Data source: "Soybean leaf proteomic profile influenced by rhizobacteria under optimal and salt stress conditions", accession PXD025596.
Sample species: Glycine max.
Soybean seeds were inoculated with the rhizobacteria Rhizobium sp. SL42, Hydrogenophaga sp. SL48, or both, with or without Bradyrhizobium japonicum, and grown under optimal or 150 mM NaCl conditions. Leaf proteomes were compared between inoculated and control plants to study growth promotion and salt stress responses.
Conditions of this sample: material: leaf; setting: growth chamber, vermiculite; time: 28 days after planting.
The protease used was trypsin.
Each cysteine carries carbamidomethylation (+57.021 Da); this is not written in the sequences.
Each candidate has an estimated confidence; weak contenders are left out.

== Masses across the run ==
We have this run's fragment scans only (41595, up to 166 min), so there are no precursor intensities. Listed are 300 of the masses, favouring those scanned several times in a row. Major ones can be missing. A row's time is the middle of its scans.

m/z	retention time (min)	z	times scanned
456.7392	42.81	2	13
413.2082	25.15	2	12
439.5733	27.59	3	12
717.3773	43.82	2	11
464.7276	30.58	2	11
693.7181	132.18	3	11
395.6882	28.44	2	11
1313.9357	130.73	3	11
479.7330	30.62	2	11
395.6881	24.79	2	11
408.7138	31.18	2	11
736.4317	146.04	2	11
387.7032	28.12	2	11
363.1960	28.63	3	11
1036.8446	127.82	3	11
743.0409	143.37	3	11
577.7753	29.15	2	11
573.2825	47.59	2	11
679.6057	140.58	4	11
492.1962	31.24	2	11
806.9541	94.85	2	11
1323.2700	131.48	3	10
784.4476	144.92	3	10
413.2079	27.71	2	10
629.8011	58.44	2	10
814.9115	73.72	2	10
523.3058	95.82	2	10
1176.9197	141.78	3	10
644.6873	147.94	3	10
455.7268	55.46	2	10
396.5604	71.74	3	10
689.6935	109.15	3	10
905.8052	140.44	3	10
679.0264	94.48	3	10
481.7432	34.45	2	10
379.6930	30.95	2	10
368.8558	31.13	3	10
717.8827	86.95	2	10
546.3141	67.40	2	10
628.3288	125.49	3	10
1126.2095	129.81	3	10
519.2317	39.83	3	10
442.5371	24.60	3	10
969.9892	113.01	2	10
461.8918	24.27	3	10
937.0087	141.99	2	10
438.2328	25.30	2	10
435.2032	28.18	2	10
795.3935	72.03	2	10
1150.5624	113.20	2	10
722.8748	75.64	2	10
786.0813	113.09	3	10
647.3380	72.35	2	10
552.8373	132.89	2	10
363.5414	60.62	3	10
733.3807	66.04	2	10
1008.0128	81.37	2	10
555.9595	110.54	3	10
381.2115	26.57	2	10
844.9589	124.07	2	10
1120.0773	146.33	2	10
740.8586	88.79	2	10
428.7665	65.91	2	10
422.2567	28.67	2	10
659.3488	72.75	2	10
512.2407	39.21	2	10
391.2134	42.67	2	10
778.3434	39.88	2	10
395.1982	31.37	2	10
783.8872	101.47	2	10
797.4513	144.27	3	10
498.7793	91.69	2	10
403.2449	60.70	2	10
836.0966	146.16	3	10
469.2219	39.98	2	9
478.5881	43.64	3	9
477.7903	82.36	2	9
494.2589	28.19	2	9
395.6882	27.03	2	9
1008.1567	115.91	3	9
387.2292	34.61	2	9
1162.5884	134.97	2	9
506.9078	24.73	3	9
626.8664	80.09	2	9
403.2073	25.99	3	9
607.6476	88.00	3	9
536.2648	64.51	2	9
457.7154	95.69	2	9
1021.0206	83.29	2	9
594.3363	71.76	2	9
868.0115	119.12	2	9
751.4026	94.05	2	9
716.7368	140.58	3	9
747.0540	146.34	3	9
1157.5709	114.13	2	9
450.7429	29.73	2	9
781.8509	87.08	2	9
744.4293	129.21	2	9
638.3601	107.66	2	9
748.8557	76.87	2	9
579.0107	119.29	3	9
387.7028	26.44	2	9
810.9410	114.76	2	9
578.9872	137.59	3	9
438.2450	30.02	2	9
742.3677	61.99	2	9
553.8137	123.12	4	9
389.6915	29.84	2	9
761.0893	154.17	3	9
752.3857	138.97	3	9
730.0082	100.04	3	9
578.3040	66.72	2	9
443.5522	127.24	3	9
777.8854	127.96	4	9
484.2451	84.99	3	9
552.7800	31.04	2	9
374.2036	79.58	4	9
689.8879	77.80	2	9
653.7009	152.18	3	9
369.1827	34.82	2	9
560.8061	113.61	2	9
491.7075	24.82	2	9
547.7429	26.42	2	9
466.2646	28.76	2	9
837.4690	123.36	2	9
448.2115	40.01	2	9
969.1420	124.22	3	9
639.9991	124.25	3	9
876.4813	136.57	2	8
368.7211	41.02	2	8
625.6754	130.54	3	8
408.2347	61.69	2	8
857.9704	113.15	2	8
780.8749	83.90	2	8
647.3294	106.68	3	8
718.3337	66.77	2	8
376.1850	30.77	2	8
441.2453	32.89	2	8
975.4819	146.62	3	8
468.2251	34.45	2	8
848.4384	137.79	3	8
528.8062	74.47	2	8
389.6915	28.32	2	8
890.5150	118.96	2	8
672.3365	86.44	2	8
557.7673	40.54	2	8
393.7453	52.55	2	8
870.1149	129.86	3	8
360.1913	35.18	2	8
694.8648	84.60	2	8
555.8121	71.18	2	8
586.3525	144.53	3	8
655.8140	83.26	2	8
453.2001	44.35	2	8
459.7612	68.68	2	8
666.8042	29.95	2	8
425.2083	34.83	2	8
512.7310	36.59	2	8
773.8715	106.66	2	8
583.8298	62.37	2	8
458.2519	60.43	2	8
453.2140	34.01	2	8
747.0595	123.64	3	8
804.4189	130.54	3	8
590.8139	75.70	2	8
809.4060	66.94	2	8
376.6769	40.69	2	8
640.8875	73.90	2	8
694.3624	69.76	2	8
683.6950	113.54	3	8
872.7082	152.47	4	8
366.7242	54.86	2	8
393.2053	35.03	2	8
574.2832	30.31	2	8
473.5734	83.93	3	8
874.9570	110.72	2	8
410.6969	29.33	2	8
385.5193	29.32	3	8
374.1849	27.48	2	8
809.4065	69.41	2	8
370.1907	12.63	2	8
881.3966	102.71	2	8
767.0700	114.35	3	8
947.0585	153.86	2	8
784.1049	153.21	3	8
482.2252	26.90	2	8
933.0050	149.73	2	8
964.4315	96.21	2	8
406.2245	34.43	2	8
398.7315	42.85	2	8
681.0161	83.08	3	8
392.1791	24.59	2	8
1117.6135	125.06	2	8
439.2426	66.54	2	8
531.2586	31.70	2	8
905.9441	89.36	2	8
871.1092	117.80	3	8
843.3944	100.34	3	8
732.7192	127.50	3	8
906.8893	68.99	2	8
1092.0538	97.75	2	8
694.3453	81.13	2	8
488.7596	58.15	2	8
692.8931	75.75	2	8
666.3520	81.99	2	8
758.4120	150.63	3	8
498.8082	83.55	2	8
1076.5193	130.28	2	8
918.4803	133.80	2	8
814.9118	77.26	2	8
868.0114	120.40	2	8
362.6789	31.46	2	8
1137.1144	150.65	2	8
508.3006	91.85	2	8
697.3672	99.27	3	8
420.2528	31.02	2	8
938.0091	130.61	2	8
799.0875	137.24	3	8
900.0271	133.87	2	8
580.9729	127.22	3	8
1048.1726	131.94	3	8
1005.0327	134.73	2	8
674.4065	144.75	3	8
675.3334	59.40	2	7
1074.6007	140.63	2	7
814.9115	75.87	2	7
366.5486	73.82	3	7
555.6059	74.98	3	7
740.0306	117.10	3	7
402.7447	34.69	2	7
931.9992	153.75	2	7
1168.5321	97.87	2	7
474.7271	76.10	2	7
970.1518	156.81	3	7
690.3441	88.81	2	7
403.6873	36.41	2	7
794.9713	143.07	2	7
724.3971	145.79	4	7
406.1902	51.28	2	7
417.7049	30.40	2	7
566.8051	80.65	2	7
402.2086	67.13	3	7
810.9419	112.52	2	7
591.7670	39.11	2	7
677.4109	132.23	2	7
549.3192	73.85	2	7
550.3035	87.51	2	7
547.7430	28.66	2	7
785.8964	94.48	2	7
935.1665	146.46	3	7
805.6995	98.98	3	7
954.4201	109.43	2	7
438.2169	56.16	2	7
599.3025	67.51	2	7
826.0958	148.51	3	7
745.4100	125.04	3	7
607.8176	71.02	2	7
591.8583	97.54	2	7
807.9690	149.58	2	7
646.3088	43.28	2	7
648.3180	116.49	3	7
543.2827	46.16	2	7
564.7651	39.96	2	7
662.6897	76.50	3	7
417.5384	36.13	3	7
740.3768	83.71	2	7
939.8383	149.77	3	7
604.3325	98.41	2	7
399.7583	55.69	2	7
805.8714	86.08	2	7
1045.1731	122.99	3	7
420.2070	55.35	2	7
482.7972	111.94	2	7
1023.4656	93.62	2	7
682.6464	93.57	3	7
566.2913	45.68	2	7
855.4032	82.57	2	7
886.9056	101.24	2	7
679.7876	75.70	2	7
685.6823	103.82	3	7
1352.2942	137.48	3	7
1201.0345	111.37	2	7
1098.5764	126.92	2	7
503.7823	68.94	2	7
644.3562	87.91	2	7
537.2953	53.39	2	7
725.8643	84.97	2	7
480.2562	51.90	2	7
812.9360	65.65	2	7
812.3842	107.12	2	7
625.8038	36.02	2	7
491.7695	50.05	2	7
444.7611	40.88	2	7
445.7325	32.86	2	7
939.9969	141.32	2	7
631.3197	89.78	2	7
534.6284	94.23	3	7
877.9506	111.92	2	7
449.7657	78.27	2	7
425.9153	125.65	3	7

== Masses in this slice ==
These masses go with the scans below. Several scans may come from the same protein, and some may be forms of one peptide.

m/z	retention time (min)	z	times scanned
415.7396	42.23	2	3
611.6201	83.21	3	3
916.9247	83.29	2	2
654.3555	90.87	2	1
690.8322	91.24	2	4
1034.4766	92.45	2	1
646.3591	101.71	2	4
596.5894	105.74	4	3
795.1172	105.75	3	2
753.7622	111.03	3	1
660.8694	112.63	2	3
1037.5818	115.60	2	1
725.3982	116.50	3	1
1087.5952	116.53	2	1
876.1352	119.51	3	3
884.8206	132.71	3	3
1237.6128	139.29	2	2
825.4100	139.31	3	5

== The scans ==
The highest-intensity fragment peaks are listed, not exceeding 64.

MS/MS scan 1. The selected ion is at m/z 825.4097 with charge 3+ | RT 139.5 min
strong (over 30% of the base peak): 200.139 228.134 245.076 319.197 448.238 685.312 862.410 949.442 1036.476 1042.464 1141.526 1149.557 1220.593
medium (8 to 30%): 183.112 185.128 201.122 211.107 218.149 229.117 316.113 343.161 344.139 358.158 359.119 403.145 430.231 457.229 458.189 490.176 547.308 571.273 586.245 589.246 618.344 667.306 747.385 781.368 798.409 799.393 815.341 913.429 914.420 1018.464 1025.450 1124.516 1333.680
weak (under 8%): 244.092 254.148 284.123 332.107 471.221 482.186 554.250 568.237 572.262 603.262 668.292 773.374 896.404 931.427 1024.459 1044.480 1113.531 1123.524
Ranked matches:
  NLDQDVLDEVIAISSDEAVETAK - 0.99
Protein: Cysteine synthase (LOC100815330, A0A0R4J2P9)
What each peak is:
218.149 y2
319.197 y3
448.238 y4
547.308 y5
618.344 y6
747.385 y7
862.410 y8
949.442 y9
1036.476 y10
1149.557 y11
1220.593 y12
1333.680 y13
228.134 b2
343.161 b3
471.221 b4
586.245 b5
685.312 b6
913.429 b8
1042.464 b9
1141.526 b10
201.122 y2-NH3
430.231 y4-H2O
931.427 y9-H2O
1018.464 y10-H2O
211.107 b2-NH3
568.237 b5-H2O
667.306 b6-H2O
668.292 b6-NH3
781.368 b7-NH3
896.404 b8-NH3
1024.459 b9-H2O
1123.524 b10-H2O
1124.516 b10-NH3
200.139 a2
1113.531 a10
185.128 int(IA)
229.117 int(LD)
244.092 int(DQ)
245.076 int(DE)
316.113 int(DEA)
332.107 int(SDE)
358.158 int(LDE)
359.119 int(DQD)
403.145 int(SDEA)
457.229 int(VLDE)
458.189 int(DQDV)

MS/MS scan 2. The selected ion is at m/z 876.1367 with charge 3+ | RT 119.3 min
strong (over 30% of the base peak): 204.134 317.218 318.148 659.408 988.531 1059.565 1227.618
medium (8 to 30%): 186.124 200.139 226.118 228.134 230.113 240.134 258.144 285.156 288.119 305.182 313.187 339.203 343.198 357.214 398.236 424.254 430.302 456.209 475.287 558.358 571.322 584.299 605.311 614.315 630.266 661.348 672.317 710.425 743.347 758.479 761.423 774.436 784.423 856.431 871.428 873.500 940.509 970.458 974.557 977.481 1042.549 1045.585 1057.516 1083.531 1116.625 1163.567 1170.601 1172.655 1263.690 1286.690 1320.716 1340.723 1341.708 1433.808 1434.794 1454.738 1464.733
Ranked matches:
  AVSVKPQTETEGLNIADDVTQLIGK - 0.99
Protein: Cysteine synthase (LOC100815330, A0A0R4J2P9)
What each peak is:
204.134 y2
317.218 y3
430.302 y4
558.358 y5
659.408 y6
758.479 y7
873.500 y8
988.531 y9
1059.565 y10
1172.655 y11
1286.690 y12
258.144 b3
357.214 b4
710.425 b7
940.509 b9
1170.601 b11
1227.618 b12
614.315 b12^2+
1340.723 b13
1454.738 b14
784.423 b15^2+
186.124 y2-H2O
1042.549 y10-NH3
240.134 b3-H2O
339.203 b4-H2O
605.311 b12-H2O^2+
200.139 int(LN-CO)
226.118 int(PQ)
228.134 int(LN)
230.113 int(QT)
285.156 int(GLN)
288.119 int(TEG)
343.198 int(TQL)
398.236 int(GLNI)
456.209 int(PQTE)
Probable second peptide in the scan: VAM(ox)LGFAASLLGEGITGK (2+), giving y3 305.182, b3 318.148, y5 475.287, y7 661.348, y8 774.436, y10 974.557, y11 1045.585, y12 1116.625, y13 1263.690, y14 1320.716, y15 1433.808

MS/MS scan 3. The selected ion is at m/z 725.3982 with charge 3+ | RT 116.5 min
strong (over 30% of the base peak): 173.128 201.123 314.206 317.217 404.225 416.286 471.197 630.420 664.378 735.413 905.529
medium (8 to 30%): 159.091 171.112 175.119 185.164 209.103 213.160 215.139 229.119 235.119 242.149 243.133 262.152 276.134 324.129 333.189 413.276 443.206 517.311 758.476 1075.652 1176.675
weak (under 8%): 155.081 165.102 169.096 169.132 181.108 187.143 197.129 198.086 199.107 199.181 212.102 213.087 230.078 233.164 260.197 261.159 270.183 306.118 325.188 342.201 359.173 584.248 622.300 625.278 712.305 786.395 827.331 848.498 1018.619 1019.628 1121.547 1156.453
Ranked matches:
  SILVEPTSGNTGIGLAFIAASR - 0.99
Protein: Cysteine synthase (LOC100815330, A0A0R4J2P9)
What each peak is:
175.119 y1
262.152 y2
333.189 y3
404.225 y4
517.311 y5
664.378 y6
735.413 y7
848.498 y8
905.529 y9
1018.619 y10
1176.675 y12
201.123 b2
314.206 b3
413.276 b4
173.128 a2
171.112 int(GI)
185.164 int(LV-CO)
199.107 int(PT)
213.160 int(LV)
229.119 int(VE)
233.164 int(FI-CO)
242.149 int(GLA)
261.159 int(FI)
342.201 int(LVE)
1019.628 y10 isotope

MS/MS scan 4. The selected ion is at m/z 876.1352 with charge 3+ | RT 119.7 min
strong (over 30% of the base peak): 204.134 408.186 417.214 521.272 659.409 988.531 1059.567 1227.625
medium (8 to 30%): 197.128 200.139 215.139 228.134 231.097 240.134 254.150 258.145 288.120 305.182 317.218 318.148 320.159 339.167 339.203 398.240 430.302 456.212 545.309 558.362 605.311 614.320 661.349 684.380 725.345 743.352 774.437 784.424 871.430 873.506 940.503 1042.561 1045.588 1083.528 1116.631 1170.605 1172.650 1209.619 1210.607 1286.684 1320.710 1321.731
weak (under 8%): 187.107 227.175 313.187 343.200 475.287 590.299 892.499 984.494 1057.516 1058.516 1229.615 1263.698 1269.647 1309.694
The same precursor as scan 2 and at about the same time. Shared peaks include that scan's y4, y5, y6, y8, y9, y10, y11 and y12.
Ranked matches:
  AVSVKPQTETEGLNIADDVTQLIGK - 0.99
Protein: Cysteine synthase (LOC100815330, A0A0R4J2P9)
What each peak is:
204.134 y2
317.218 y3
430.302 y4
558.362 y5
659.409 y6
873.506 y8
988.531 y9
1059.567 y10
1172.650 y11
1286.684 y12
258.145 b3
940.503 b9
1170.605 b11
1227.625 b12
614.320 b12^2+
784.424 b15^2+
984.494 b19^2+
187.107 y2-NH3
240.134 b3-H2O
339.203 b4-H2O
1209.619 b12-H2O
1210.607 b12-NH3
605.311 b12-H2O^2+
200.139 int(LN-CO)
227.175 int(LI)
228.134 int(LN)
231.097 int(TE)
288.120 int(TEG)
343.200 int(TQL)
398.240 int(GLNI)
456.212 int(PQTE)
Probable second peptide in the scan: VAM(ox)LGFAASLLGEGITGK (2+), giving y3 305.182, b3 318.148, y5 475.287, y7 661.349, y8 774.437, y11 1045.588, y12 1116.631, y13 1263.698, y14 1320.710

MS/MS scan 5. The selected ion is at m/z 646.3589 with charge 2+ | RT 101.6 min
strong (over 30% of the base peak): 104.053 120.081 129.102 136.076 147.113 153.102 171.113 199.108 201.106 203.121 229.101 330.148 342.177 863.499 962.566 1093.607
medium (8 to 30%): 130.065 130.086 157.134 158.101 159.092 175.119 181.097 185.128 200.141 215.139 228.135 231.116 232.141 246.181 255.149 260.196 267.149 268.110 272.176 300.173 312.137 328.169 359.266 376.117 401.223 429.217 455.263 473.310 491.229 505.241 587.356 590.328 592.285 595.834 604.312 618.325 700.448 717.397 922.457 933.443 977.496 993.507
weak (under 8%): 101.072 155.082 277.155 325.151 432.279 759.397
Ranked matches:
  TPMVYLNNIVK - 0.99
Protein: Cysteine synthase (LOC100815330, A0A0R4J2P9)
What each peak is:
147.113 y1
246.181 y2
359.266 y3
473.310 y4
587.356 y5
863.499 y7
962.566 y8
1093.607 y9
595.834 y10^2+
199.108 b2
330.148 b3
429.217 b4
592.285 b5
933.443 b8
129.102 y1-H2O
130.086 y1-NH3
181.097 b2-H2O
312.137 b3-H2O
171.113 a2
401.223 a4
200.141 int(LN-CO)
201.106 int(PM-CO)
203.121 int(MV-CO)
228.135 int(LN)
229.101 int(PM)
231.116 int(MV)
277.155 int(YL)
328.169 int(PMV)
342.177 int(LNN)
455.263 int(LNNI)
491.229 int(PMVY)
505.241 int(YLNN)
604.312 int(PMVYL)
104.053 immonium M
136.076 immonium Y

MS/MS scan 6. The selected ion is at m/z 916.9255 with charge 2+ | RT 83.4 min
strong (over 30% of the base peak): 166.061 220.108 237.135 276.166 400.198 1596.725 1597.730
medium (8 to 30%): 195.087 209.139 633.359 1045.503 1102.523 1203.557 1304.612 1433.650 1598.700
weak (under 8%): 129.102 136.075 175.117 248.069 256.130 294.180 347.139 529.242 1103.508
Ranked matches:
  VHYETTGPEIWEDTR - 0.99
Protein: Cysteine synthase (LOC100815330, A0A0R4J2P9)
What each peak is:
175.117 y1
276.166 y2
1045.503 y8
1102.523 y9
1203.557 y10
1304.612 y11
1433.650 y12
1596.725 y13
237.135 b2
400.198 b3
529.242 b4
209.139 a2
256.130 int(TGP)
136.075 immonium Y
1597.730 y13 isotope

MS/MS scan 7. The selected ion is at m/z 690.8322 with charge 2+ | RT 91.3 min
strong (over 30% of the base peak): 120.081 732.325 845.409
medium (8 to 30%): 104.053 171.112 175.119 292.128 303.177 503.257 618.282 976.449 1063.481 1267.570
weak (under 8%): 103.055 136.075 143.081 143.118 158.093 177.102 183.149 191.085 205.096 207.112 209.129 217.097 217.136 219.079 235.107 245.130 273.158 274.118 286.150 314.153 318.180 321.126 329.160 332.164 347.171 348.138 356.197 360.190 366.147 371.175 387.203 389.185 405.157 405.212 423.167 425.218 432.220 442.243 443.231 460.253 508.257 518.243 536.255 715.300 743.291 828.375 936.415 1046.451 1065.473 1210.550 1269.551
Ranked matches:
  IGFSMINDAEQR - 0.99
Protein: Cysteine synthase (LOC100815330, A0A0R4J2P9)
What each peak is:
175.119 y1
303.177 y2
432.220 y3
503.257 y4
618.282 y5
732.325 y6
845.409 y7
976.449 y8
1063.481 y9
1210.550 y10
1267.570 y11
171.112 b2
318.180 b3
405.212 b4
536.255 b5
158.093 y1-NH3
286.150 y2-NH3
715.300 y6-NH3
828.375 y7-NH3
1046.451 y9-NH3
387.203 b4-H2O
518.243 b5-H2O
143.118 a2
508.257 a5
177.102 int(GF-CO)
191.085 int(SM-CO)
205.096 int(GF)
207.112 int(FS-CO)
217.097 int(FS-H2O)
217.136 int(MI-CO)
219.079 int(SM)
235.107 int(FS)
245.130 int(MI)
274.118 int(GFS-H2O)
292.128 int(GFS)
314.153 int(SMI-H2O)
332.164 int(SMI)
348.138 int(FSM-H2O)
366.147 int(FSM)
423.167 int(GFSM)
104.053 immonium M
120.081 immonium F

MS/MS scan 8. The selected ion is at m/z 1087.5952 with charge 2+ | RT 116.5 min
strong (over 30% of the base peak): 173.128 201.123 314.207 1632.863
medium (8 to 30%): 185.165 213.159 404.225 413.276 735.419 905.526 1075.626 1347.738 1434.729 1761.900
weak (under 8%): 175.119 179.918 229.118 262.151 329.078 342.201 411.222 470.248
The same neutral mass as scan 3, in a different charge state and at about the same time. The peaks in common include that scan's b2, b3, b4, y1, y2, y4, y7 and y9.
Ranked matches:
  SILVEPTSGNTGIGLAFIAASR - 0.99
Protein: Cysteine synthase (LOC100815330, A0A0R4J2P9)
What each peak is:
175.119 y1
262.151 y2
404.225 y4
735.419 y7
905.526 y9
1075.626 y11
1347.738 y14
1632.863 y17
1761.900 y18
201.123 b2
314.207 b3
413.276 b4
173.128 a2
185.165 int(LV-CO)
213.159 int(LV)
229.118 int(VE)
342.201 int(LVE)

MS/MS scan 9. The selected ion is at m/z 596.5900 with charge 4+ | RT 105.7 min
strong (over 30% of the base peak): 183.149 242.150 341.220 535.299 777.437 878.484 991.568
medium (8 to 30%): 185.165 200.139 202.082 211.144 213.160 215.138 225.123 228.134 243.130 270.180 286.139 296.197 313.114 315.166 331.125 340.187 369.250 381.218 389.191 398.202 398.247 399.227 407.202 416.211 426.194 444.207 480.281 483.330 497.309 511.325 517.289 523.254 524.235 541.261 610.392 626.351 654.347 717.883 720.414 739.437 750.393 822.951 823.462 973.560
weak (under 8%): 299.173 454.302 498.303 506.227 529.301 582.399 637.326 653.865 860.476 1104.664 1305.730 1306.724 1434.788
Ranked matches:
  IQVIGVEPLESNILTGGKPGPHK - 0.99
Protein: Cysteine synthase (LOC100815330, A0A0R4J2P9)
What each peak is:
381.218 y3
535.299 y5
720.414 y7
777.437 y8
878.484 y9
991.568 y10
1104.664 y11
1305.730 y13
1434.788 y14
717.883 y14^2+
822.951 y16^2+
242.150 b2
341.220 b3
454.302 b4
511.325 b5
610.392 b6
739.437 b7
973.560 b19^2+
860.476 y9-H2O
225.123 b2-NH3
483.330 a5
582.399 a6
183.149 int(PL-CO)
185.165 int(VI-CO)
200.139 int(QV-CO)
202.082 int(SN)
211.144 int(PL)
213.160 int(VI)
215.138 int(LT)
228.134 int(QV)
270.180 int(VIG)
286.139 int(GVE)
313.114 int(ESN-H2O)
315.166 int(SNI)
331.125 int(ESN)
340.187 int(EPL)
369.250 int(VIGV)
389.191 int(PGPH)
444.207 int(LESN)
541.261 int(PLESN)
654.347 int(PLESNI)
1306.724 y13 isotope

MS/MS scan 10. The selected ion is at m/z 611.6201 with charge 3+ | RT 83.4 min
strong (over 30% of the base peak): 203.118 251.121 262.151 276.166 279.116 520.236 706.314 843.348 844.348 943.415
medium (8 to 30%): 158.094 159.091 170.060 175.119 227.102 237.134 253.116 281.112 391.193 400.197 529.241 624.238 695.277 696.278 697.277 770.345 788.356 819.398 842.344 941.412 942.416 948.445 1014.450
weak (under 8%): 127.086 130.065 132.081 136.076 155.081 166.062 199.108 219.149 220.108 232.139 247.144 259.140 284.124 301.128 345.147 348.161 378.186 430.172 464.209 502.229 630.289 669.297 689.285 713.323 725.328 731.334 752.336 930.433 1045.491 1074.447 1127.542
The same neutral mass as scan 6, in a different charge state and at about the same time. Shared peaks include scan 6's b2, b3, b4, y1, y2 and y8.
Ranked matches:
  VHYETTGPEIWEDTR - 0.99
Protein: Cysteine synthase (LOC100815330, A0A0R4J2P9)
What each peak is:
175.119 y1
276.166 y2
391.193 y3
520.236 y4
706.314 y5
819.398 y6
948.445 y7
1045.491 y8
237.134 b2
400.197 b3
529.241 b4
630.289 b5
731.334 b6
788.356 b7
1014.450 b9
1127.542 b10
158.094 y1-NH3
259.140 y2-NH3
502.229 y4-H2O
689.285 y5-NH3
345.147 y5-NH3^2+
930.433 y7-H2O
713.323 b6-H2O
770.345 b7-H2O
127.086 int(GP-CO)
155.081 int(GP)
199.108 int(PE-CO)
227.102 int(PE)
284.124 int(GPE)
301.128 int(HY)
430.172 int(HYE)
136.076 immonium Y
159.091 immonium W
Probable second peptide in the scan: FMVFACSDSR (2+), giving y2 262.151, b2 279.116, b3 378.186, y4 464.209, y5 624.238, y6 695.277, y7 842.344, b7 843.348, y8 941.412

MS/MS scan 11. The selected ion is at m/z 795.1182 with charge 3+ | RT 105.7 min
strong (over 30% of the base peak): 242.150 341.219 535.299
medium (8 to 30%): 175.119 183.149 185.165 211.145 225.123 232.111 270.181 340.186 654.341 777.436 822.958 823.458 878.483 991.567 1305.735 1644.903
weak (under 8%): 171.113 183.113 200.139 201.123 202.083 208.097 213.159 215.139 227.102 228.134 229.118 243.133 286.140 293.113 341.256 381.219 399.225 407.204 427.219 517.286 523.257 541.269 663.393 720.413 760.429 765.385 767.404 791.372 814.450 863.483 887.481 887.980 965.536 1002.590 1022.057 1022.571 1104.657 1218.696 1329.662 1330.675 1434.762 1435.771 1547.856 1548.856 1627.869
Same neutral mass as scan 9, at another charge and at about the same time. Recurring here: that scan's y7, y8, y9, y10, y11, y13, y14 and y16^2+.
Ranked matches:
  IQVIGVEPLESNILTGGKPGPHK - 0.99
Protein: Cysteine synthase (LOC100815330, A0A0R4J2P9)
What each peak is:
381.219 y3
535.299 y5
663.393 y6
720.413 y7
777.436 y8
878.483 y9
991.567 y10
1104.657 y11
1218.696 y12
1305.735 y13
1434.762 y14
1547.856 y15
1644.903 y16
822.958 y16^2+
887.481 y17^2+
965.536 y19^2+
1022.057 y20^2+
242.150 b2
341.219 b3
1627.869 y16-NH3
814.450 y16-NH3^2+
225.123 b2-NH3
171.113 int(IG)
183.149 int(PL-CO)
185.165 int(VI-CO)
200.139 int(QV-CO)
201.123 int(VE-CO)
202.083 int(SN)
211.145 int(PL)
213.159 int(VI)
215.139 int(LT)
227.102 int(EP)
228.134 int(QV)
229.118 int(VE)
243.133 int(LE)
270.181 int(VIG)
286.140 int(GVE)
340.186 int(EPL)
399.225 int(IGVE)
427.219 int(PLES)
654.341 int(PLESNI)
823.458 y16^2+ isotope
887.980 y17^2+ isotope
1435.771 y14 isotope
1548.856 y15 isotope

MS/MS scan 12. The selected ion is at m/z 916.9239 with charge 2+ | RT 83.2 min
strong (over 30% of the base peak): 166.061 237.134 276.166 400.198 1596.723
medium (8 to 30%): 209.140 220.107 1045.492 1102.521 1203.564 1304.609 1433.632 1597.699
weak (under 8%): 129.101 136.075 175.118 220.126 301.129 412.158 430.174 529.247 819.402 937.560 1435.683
Same precursor as scan 6 and at about the same time. Recurring here: that scan's y1, y2, y8, y9, y10, y11, y12 and y13.
Ranked matches:
  VHYETTGPEIWEDTR - 0.99
Protein: Cysteine synthase (LOC100815330, A0A0R4J2P9)
What each peak is:
175.118 y1
276.166 y2
819.402 y6
1045.492 y8
1102.521 y9
1203.564 y10
1304.609 y11
1433.632 y12
1596.723 y13
237.134 b2
400.198 b3
529.247 b4
209.140 a2
301.129 int(HY)
412.158 int(HYE-H2O)
430.174 int(HYE)
136.075 immonium Y

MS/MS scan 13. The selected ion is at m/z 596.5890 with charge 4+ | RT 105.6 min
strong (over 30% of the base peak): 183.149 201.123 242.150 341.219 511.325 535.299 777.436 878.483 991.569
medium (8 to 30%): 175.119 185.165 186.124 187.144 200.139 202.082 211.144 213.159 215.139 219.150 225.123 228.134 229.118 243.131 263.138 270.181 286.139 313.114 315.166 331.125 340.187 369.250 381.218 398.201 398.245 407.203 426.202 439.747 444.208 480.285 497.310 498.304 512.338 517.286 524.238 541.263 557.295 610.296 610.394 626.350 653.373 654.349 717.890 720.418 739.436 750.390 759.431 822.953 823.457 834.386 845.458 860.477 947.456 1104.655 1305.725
The same precursor as scan 9 and at about the same time. Recurring here: scan 9's y7, y8, y9, y10, y11, y13, y14^2+ and y16^2+.
Ranked matches:
  IQVIGVEPLESNILTGGKPGPHK - 0.99
Protein: Cysteine synthase (LOC100815330, A0A0R4J2P9)
What each peak is:
535.299 y5
720.418 y7
777.436 y8
878.483 y9
439.747 y9^2+
991.569 y10
1104.655 y11
1305.725 y13
653.373 y13^2+
717.890 y14^2+
822.953 y16^2+
242.150 b2
341.219 b3
511.325 b5
610.394 b6
739.436 b7
860.477 y9-H2O
225.123 b2-NH3
183.149 int(PL-CO)
185.165 int(VI-CO)
186.124 int(GK)
187.144 int(LT-CO)
200.139 int(QV-CO)
201.123 int(VE-CO)
202.082 int(SN)
211.144 int(PL)
213.159 int(VI)
215.139 int(LT)
228.134 int(QV)
229.118 int(VE)
270.181 int(VIG)
286.139 int(GVE)
313.114 int(ESN-H2O)
315.166 int(SNI)
331.125 int(ESN)
340.187 int(EPL)
369.250 int(VIGV)
444.208 int(LESN)
541.263 int(PLESN)
654.349 int(PLESNI)
823.457 y16^2+ isotope

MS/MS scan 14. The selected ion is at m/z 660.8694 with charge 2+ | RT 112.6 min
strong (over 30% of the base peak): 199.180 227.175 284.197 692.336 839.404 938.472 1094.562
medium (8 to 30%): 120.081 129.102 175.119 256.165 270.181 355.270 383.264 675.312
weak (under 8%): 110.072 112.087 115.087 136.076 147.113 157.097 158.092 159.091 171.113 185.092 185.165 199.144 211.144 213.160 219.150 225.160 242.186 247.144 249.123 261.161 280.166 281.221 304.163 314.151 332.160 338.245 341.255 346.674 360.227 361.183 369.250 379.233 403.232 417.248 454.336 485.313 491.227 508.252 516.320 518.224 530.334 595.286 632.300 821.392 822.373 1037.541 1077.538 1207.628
Ranked matches:
  LIGVVFPSFGER - 0.99
Protein: Cysteine synthase (LOC100815330, A0A0R4J2P9)
What each peak is:
175.119 y1
304.163 y2
361.183 y3
508.252 y4
595.286 y5
692.336 y6
346.674 y6^2+
839.404 y7
938.472 y8
1037.541 y9
1094.562 y10
227.175 b2
284.197 b3
383.264 b4
158.092 y1-NH3
491.227 y4-NH3
675.312 y6-NH3
821.392 y7-H2O
822.373 y7-NH3
1077.538 y10-NH3
199.180 a2
355.270 a4
129.102 int(GV-CO)
157.097 int(GV)
171.113 int(IG)
185.092 int(PS)
199.144 int(VV)
219.150 int(VF-CO)
247.144 int(VF)
256.165 int(GVV)
270.181 int(IGV)
314.151 int(FPS-H2O)
332.160 int(FPS)
369.250 int(IGVV)
403.232 int(GVVF)
518.224 int(PSFGE)
112.087 immonium R-NH3
120.081 immonium F

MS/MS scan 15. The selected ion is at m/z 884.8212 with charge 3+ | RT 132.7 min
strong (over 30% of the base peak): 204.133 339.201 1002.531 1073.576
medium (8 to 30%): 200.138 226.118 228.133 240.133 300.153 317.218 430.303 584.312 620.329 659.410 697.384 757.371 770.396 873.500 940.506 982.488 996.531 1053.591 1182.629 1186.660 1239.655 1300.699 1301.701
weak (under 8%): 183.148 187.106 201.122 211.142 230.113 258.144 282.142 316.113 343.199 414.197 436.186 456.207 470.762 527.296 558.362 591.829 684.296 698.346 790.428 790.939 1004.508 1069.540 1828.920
Ranked matches:
  AVSVKPQTEIEGLNIAEDVTQLIGK - 0.99
Protein: a variant or close relative of Cysteine synthase (LOC100815330, A0A0R4J2P9)
What each peak is:
204.133 y2
317.218 y3
430.303 y4
558.362 y5
659.410 y6
873.500 y8
1002.531 y9
1073.576 y10
1186.660 y11
1300.699 y12
258.144 b3
940.506 b9
470.762 b9^2+
1053.591 b10
527.296 b10^2+
1182.629 b11
591.829 b11^2+
1239.655 b12
620.329 b12^2+
790.428 b15^2+
187.106 y2-NH3
240.133 b3-H2O
339.201 b4-H2O
200.138 int(LN-CO)
201.122 int(VT)
226.118 int(PQ)
228.133 int(LN)
230.113 int(QT)
282.142 int(IEG-H2O)
300.153 int(IEG)
316.113 int(AED)
343.199 int(TQL)
414.197 int(EGLN)
456.207 int(PQTE)

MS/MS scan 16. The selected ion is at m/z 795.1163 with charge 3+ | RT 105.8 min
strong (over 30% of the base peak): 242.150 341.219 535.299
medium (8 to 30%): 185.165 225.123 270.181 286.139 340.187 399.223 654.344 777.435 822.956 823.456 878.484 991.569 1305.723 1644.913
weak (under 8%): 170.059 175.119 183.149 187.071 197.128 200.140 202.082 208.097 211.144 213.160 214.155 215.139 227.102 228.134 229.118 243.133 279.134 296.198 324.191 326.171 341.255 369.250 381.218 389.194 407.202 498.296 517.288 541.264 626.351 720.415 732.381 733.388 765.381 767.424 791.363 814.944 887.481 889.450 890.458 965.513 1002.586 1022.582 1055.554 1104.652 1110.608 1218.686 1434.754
Same neutral mass as scan 13, at another charge and at about the same time. Shared peaks include scan 13's y5, y7, y8, y9, y10, y11, y13 and y16^2+.
Ranked matches:
  IQVIGVEPLESNILTGGKPGPHK - 0.99
Protein: Cysteine synthase (LOC100815330, A0A0R4J2P9)
What each peak is:
381.218 y3
535.299 y5
720.415 y7
777.435 y8
878.484 y9
991.569 y10
1104.652 y11
1218.686 y12
1305.723 y13
1434.754 y14
1644.913 y16
822.956 y16^2+
887.481 y17^2+
965.513 y19^2+
242.150 b2
341.219 b3
225.123 b2-NH3
324.191 b3-NH3
1110.608 b22-NH3^2+
214.155 a2
183.149 int(PL-CO)
185.165 int(VI-CO)
197.128 int(LT-H2O)
200.140 int(QV-CO)
202.082 int(SN)
211.144 int(PL)
213.160 int(VI)
215.139 int(LT)
227.102 int(EP)
228.134 int(QV)
229.118 int(VE)
243.133 int(LE)
270.181 int(VIG)
286.139 int(GVE)
326.171 int(VEP)
340.187 int(EPL)
369.250 int(VIGV)
389.194 int(PGPH)
399.223 int(IGVE)
541.264 int(PLESN)
654.344 int(PLESNI)
823.456 y16^2+ isotope

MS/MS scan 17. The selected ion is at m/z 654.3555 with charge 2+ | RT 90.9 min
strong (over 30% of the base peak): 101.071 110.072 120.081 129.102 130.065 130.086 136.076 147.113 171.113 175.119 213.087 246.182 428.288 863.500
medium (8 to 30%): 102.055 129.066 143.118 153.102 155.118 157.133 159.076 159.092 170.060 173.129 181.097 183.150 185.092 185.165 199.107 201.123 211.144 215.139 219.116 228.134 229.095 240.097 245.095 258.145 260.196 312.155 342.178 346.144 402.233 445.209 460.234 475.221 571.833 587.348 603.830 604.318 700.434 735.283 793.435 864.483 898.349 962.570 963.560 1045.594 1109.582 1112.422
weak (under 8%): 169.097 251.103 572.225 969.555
Relative to scan 5, this peptide measures about 15.99 Da heavier. The peaks in common include scan 5's b2, y1, y2, y5, y7 and y8. Shifted by that mass, divided by the ion's charge: scan 5's b3 to 346.144, b4 to 445.209, y9 to 1109.582, y10^2+ to 603.830.
Ranked matches:
  TPM(ox)VYLNNIVK - 0.99
Protein: Cysteine synthase (LOC100815330, A0A0R4J2P9)
What each peak is:
147.113 y1
246.182 y2
587.348 y5
700.434 y6
863.500 y7
962.570 y8
1109.582 y9
603.830 y10^2+
199.107 b2
346.144 b3
445.209 b4
129.102 y1-H2O
130.086 y1-NH3
571.833 y10-CH4SO^2+
181.097 b2-H2O
171.113 a2
342.178 int(LNN)
136.076 immonium Y

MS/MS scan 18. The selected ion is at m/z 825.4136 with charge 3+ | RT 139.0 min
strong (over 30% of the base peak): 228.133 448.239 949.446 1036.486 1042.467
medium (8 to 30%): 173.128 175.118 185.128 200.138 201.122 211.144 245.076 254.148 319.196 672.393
The same precursor as scan 1 and at about the same time. The peaks in common include scan 1's b2, b9, y3, y4, y9 and y10.
Ranked matches:
  NLDQDVLDEVIAISSDEAVETAK - 0.90
Protein: Cysteine synthase (LOC100815330, A0A0R4J2P9)
What each peak is:
319.196 y3
448.239 y4
949.446 y9
1036.486 y10
228.133 b2
1042.467 b9
201.122 y2-NH3
200.138 a2
185.128 int(IA)
245.076 int(DE)

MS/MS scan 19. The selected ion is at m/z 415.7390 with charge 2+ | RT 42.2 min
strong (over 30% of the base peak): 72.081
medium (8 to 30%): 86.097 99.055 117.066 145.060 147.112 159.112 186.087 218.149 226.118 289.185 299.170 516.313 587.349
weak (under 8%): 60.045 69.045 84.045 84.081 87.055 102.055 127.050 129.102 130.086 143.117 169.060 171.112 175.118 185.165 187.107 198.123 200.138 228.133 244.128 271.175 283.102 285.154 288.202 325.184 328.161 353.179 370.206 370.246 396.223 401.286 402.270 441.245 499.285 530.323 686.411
Ranked matches:
  GSVANIAAK - 0.99
Protein: Cysteine synthase (LOC100815330, A0A0R4J2P9)
What each peak is:
147.112 y1
218.149 y2
289.185 y3
402.270 y4
516.313 y5
587.349 y6
686.411 y7
145.060 b2
244.128 b3
129.102 y1-H2O
130.086 y1-NH3
200.138 y2-H2O
271.175 y3-H2O
499.285 y5-NH3
127.050 b2-H2O
226.118 b3-H2O
117.066 a2
143.117 int(VA-CO)
159.112 int(SV-CO)
171.112 int(VA)
186.087 int(AN)
187.107 int(SV)
228.133 int(NI)
285.154 int(VAN)
299.170 int(ANI)
370.206 int(ANIA)
60.045 immonium S
72.081 immonium V
84.081 immonium K-NH3
86.097 immonium L/I
87.055 immonium N

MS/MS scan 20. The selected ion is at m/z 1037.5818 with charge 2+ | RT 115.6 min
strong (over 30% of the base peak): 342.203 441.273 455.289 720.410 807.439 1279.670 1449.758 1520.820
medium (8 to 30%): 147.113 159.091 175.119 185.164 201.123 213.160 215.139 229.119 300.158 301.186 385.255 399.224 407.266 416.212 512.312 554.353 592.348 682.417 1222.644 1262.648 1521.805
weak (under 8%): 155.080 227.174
Ranked matches:
  IDILVAGIGTGGTVSGAGQFLK - 0.99
Protein: Cysteine synthase (LOC100815330, A0A0R4J2P9)
What each peak is:
147.113 y1
407.266 y3
592.348 y5
720.410 y7
807.439 y8
1222.644 y13
1279.670 y14
1449.758 y16
1520.820 y17
229.119 b2
342.203 b3
455.289 b4
554.353 b5
682.417 b7
1262.648 y14-NH3
201.123 a2
185.164 int(LV-CO)
213.160 int(LV)
441.273 int(DILV)

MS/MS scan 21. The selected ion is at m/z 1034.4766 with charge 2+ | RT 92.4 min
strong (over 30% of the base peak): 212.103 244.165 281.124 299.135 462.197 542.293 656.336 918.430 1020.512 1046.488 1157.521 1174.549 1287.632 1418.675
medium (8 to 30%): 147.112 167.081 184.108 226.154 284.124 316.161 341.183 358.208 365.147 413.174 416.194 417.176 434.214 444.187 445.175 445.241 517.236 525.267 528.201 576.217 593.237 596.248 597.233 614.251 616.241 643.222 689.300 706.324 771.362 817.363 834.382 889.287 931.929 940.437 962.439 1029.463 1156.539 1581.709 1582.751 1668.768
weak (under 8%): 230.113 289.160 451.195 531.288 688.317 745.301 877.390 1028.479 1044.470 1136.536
Ranked matches:
  STPNSYMLQQFDNPSNPK - 0.99
Protein: Cysteine synthase (LOC100815330, A0A0R4J2P9)
What each peak is:
147.112 y1
244.165 y2
358.208 y3
445.241 y4
542.293 y5
656.336 y6
771.362 y7
918.430 y8
1046.488 y9
1174.549 y10
1287.632 y11
1418.675 y12
1668.768 y14
940.437 y16^2+
226.154 y2-H2O
341.183 y3-NH3
525.267 y5-NH3
1028.479 y9-H2O
1029.463 y9-NH3
1156.539 y10-H2O
1157.521 y10-NH3
931.929 y16-NH3^2+
184.108 int(PN-CO)
212.103 int(PN)
281.124 int(PNS-H2O)
299.135 int(PNS)
365.147 int(NSY)
462.197 int(PNSY)
593.237 int(PNSYM)
706.324 int(PNSYML)

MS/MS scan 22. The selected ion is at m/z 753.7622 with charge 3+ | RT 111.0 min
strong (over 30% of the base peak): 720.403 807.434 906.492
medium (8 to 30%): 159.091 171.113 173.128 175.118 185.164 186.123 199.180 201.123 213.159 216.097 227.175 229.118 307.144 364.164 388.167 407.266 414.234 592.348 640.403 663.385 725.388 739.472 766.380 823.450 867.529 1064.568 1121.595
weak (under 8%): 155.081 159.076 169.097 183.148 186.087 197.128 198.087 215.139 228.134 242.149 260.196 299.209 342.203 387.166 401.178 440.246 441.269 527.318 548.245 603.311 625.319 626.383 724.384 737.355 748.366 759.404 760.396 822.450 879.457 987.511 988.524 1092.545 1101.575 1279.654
Compared with scan 20, this peptide measures about 185.12 Da heavier. Recurring here: that scan's y3, y5, y7, y8 and y14. Moved by the same mass: scan 20's b2 to 414.234 (b4 here), b3 to 527.318 (b5 here), b4 to 640.403 (b6 here), b5 to 739.472 (b7 here), b7 to 867.529 (b9 here).
Ranked matches:
  GKIDILVAGIGTGGTVSGAGQFLK - 0.99
Protein: Cysteine synthase (LOC100815330, A0A0R4J2P9)
What each peak is:
260.196 y2
407.266 y3
592.348 y5
663.385 y6
720.403 y7
807.434 y8
1064.568 y11
1121.595 y12
1279.654 y14
725.388 y16^2+
186.123 b2
299.209 b3
414.234 b4
527.318 b5
640.403 b6
739.472 b7
867.529 b9
603.311 y13-NH3^2+
169.097 b2-NH3
159.076 int(GT)
171.113 int(VA)
173.128 int(TV-CO)
185.164 int(LV-CO)
186.087 int(GQ)
198.087 int(GTG-H2O)
199.180 int(IL-CO)
201.123 int(TV)
213.159 int(LV)
216.097 int(GTG)
227.175 int(IL)
228.134 int(VAG)
229.118 int(ID)
242.149 int(AGI)
342.203 int(IDI)
441.269 int(DILV)

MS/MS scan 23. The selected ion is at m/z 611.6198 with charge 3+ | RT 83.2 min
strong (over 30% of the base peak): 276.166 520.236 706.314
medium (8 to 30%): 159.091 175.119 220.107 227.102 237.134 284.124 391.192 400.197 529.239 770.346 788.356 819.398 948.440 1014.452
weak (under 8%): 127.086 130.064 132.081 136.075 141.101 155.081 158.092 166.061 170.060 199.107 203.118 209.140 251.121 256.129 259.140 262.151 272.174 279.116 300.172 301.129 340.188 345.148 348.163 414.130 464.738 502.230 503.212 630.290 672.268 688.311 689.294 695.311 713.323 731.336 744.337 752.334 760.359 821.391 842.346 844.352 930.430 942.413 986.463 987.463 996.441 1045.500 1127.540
The same precursor as scan 10 and at about the same time. Shared peaks include scan 10's y1, y2, y3, y4, y5, y6, y7 and y8.
Ranked matches:
  VHYETTGPEIWEDTR - 0.99
Protein: Cysteine synthase (LOC100815330, A0A0R4J2P9)
What each peak is:
175.119 y1
276.166 y2
391.192 y3
520.236 y4
706.314 y5
819.398 y6
948.440 y7
1045.500 y8
237.134 b2
400.197 b3
529.239 b4
630.290 b5
731.336 b6
788.356 b7
1014.452 b9
1127.540 b10
158.092 y1-NH3
259.140 y2-NH3
502.230 y4-H2O
503.212 y4-NH3
689.294 y5-NH3
345.148 y5-NH3^2+
930.430 y7-H2O
713.323 b6-H2O
770.346 b7-H2O
996.441 b9-H2O
209.140 a2
760.359 a7
986.463 a9
127.086 int(GP-CO)
155.081 int(GP)
199.107 int(PE-CO)
227.102 int(PE)
256.129 int(TGP)
272.174 int(IW-CO)
284.124 int(GPE)
300.172 int(IW)
301.129 int(HY)
340.188 int(PEI)
136.075 immonium Y
159.091 immonium W

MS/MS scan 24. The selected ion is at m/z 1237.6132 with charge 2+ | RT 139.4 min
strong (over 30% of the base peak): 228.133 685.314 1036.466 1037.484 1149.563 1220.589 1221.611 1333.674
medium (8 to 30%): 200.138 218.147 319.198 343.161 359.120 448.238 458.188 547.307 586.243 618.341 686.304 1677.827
The same neutral mass as scan 1, at another charge and at about the same time. The peaks in common include that scan's y3, y4, y5, y6, y10, y11, y12 and y13.
Ranked matches:
  NLDQDVLDEVIAISSDEAVETAK - 0.99
Protein: Cysteine synthase (LOC100815330, A0A0R4J2P9)
What each peak is:
218.147 y2
319.198 y3
448.238 y4
547.307 y5
618.341 y6
1036.466 y10
1149.563 y11
1220.589 y12
1333.674 y13
228.133 b2
343.161 b3
586.243 b5
685.314 b6
200.138 a2
359.120 int(DQD)
458.188 int(DQDV)

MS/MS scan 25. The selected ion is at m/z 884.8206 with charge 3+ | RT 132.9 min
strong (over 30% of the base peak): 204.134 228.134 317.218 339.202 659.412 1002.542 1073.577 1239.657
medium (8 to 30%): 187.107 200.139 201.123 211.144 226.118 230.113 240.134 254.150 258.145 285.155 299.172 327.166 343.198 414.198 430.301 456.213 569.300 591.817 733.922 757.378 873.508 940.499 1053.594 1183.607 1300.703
The same precursor as scan 15 and at about the same time. The peaks in common include scan 15's y2, y3, y4, y6, y8, y9, y10 and y12.
Ranked matches:
  AVSVKPQTEIEGLNIAEDVTQLIGK - 0.99
Protein: a variant or close relative of Cysteine synthase (LOC100815330, A0A0R4J2P9)
What each peak is:
204.134 y2
317.218 y3
430.301 y4
659.412 y6
873.508 y8
1002.542 y9
1073.577 y10
1300.703 y12
258.145 b3
940.499 b9
1053.594 b10
591.817 b11^2+
1239.657 b12
187.107 y2-NH3
240.134 b3-H2O
339.202 b4-H2O
200.139 int(LN-CO)
201.123 int(VT)
226.118 int(PQ)
228.134 int(LN)
230.113 int(QT)
285.155 int(GLN)
299.172 int(NIA)
327.166 int(PQT)
343.198 int(TQL)
414.198 int(EGLN)

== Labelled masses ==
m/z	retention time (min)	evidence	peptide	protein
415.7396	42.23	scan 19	GSVANIAAK	Cysteine synthase (A0A0R4J2P9)
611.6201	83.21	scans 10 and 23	VHYETTGPEIWEDTR	Cysteine synthase (A0A0R4J2P9)
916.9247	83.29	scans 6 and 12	VHYETTGPEIWEDTR	Cysteine synthase (A0A0R4J2P9)
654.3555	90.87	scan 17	TPM(ox)VYLNNIVK	Cysteine synthase (A0A0R4J2P9)
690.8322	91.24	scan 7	IGFSMINDAEQR	Cysteine synthase (A0A0R4J2P9)
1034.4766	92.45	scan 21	STPNSYMLQQFDNPSNPK	Cysteine synthase (A0A0R4J2P9)
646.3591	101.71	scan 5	TPMVYLNNIVK	Cysteine synthase (A0A0R4J2P9)
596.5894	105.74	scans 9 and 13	IQVIGVEPLESNILTGGKPGPHK	Cysteine synthase (A0A0R4J2P9)
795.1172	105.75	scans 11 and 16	IQVIGVEPLESNILTGGKPGPHK	Cysteine synthase (A0A0R4J2P9)
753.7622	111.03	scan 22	GKIDILVAGIGTGGTVSGAGQFLK	Cysteine synthase (A0A0R4J2P9)
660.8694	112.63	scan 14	LIGVVFPSFGER	Cysteine synthase (A0A0R4J2P9)
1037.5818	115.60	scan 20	IDILVAGIGTGGTVSGAGQFLK	Cysteine synthase (A0A0R4J2P9)
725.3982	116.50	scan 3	SILVEPTSGNTGIGLAFIAASR	Cysteine synthase (A0A0R4J2P9)
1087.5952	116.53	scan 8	SILVEPTSGNTGIGLAFIAASR	Cysteine synthase (A0A0R4J2P9)
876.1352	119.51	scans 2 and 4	AVSVKPQTETEGLNIADDVTQLIGK	Cysteine synthase (A0A0R4J2P9)
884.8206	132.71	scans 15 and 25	AVSVKPQTEIEGLNIAEDVTQLIGK	a variant or close relative of Cysteine synthase (A0A0R4J2P9)
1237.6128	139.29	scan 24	NLDQDVLDEVIAISSDEAVETAK	Cysteine synthase (A0A0R4J2P9)
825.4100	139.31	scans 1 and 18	NLDQDVLDEVIAISSDEAVETAK	Cysteine synthase (A0A0R4J2P9)

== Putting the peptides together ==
- Scans 1, 2, 3, 4, 5, 6, 7, 8, 9, 10, 11, 12, 13, 14, 15, 16, 17, 18, 19, 20, 21, 22, 23, 24 and 25: 13 peptides of Cysteine synthase (LOC100815330, A0A0R4J2P9) or of its close relatives.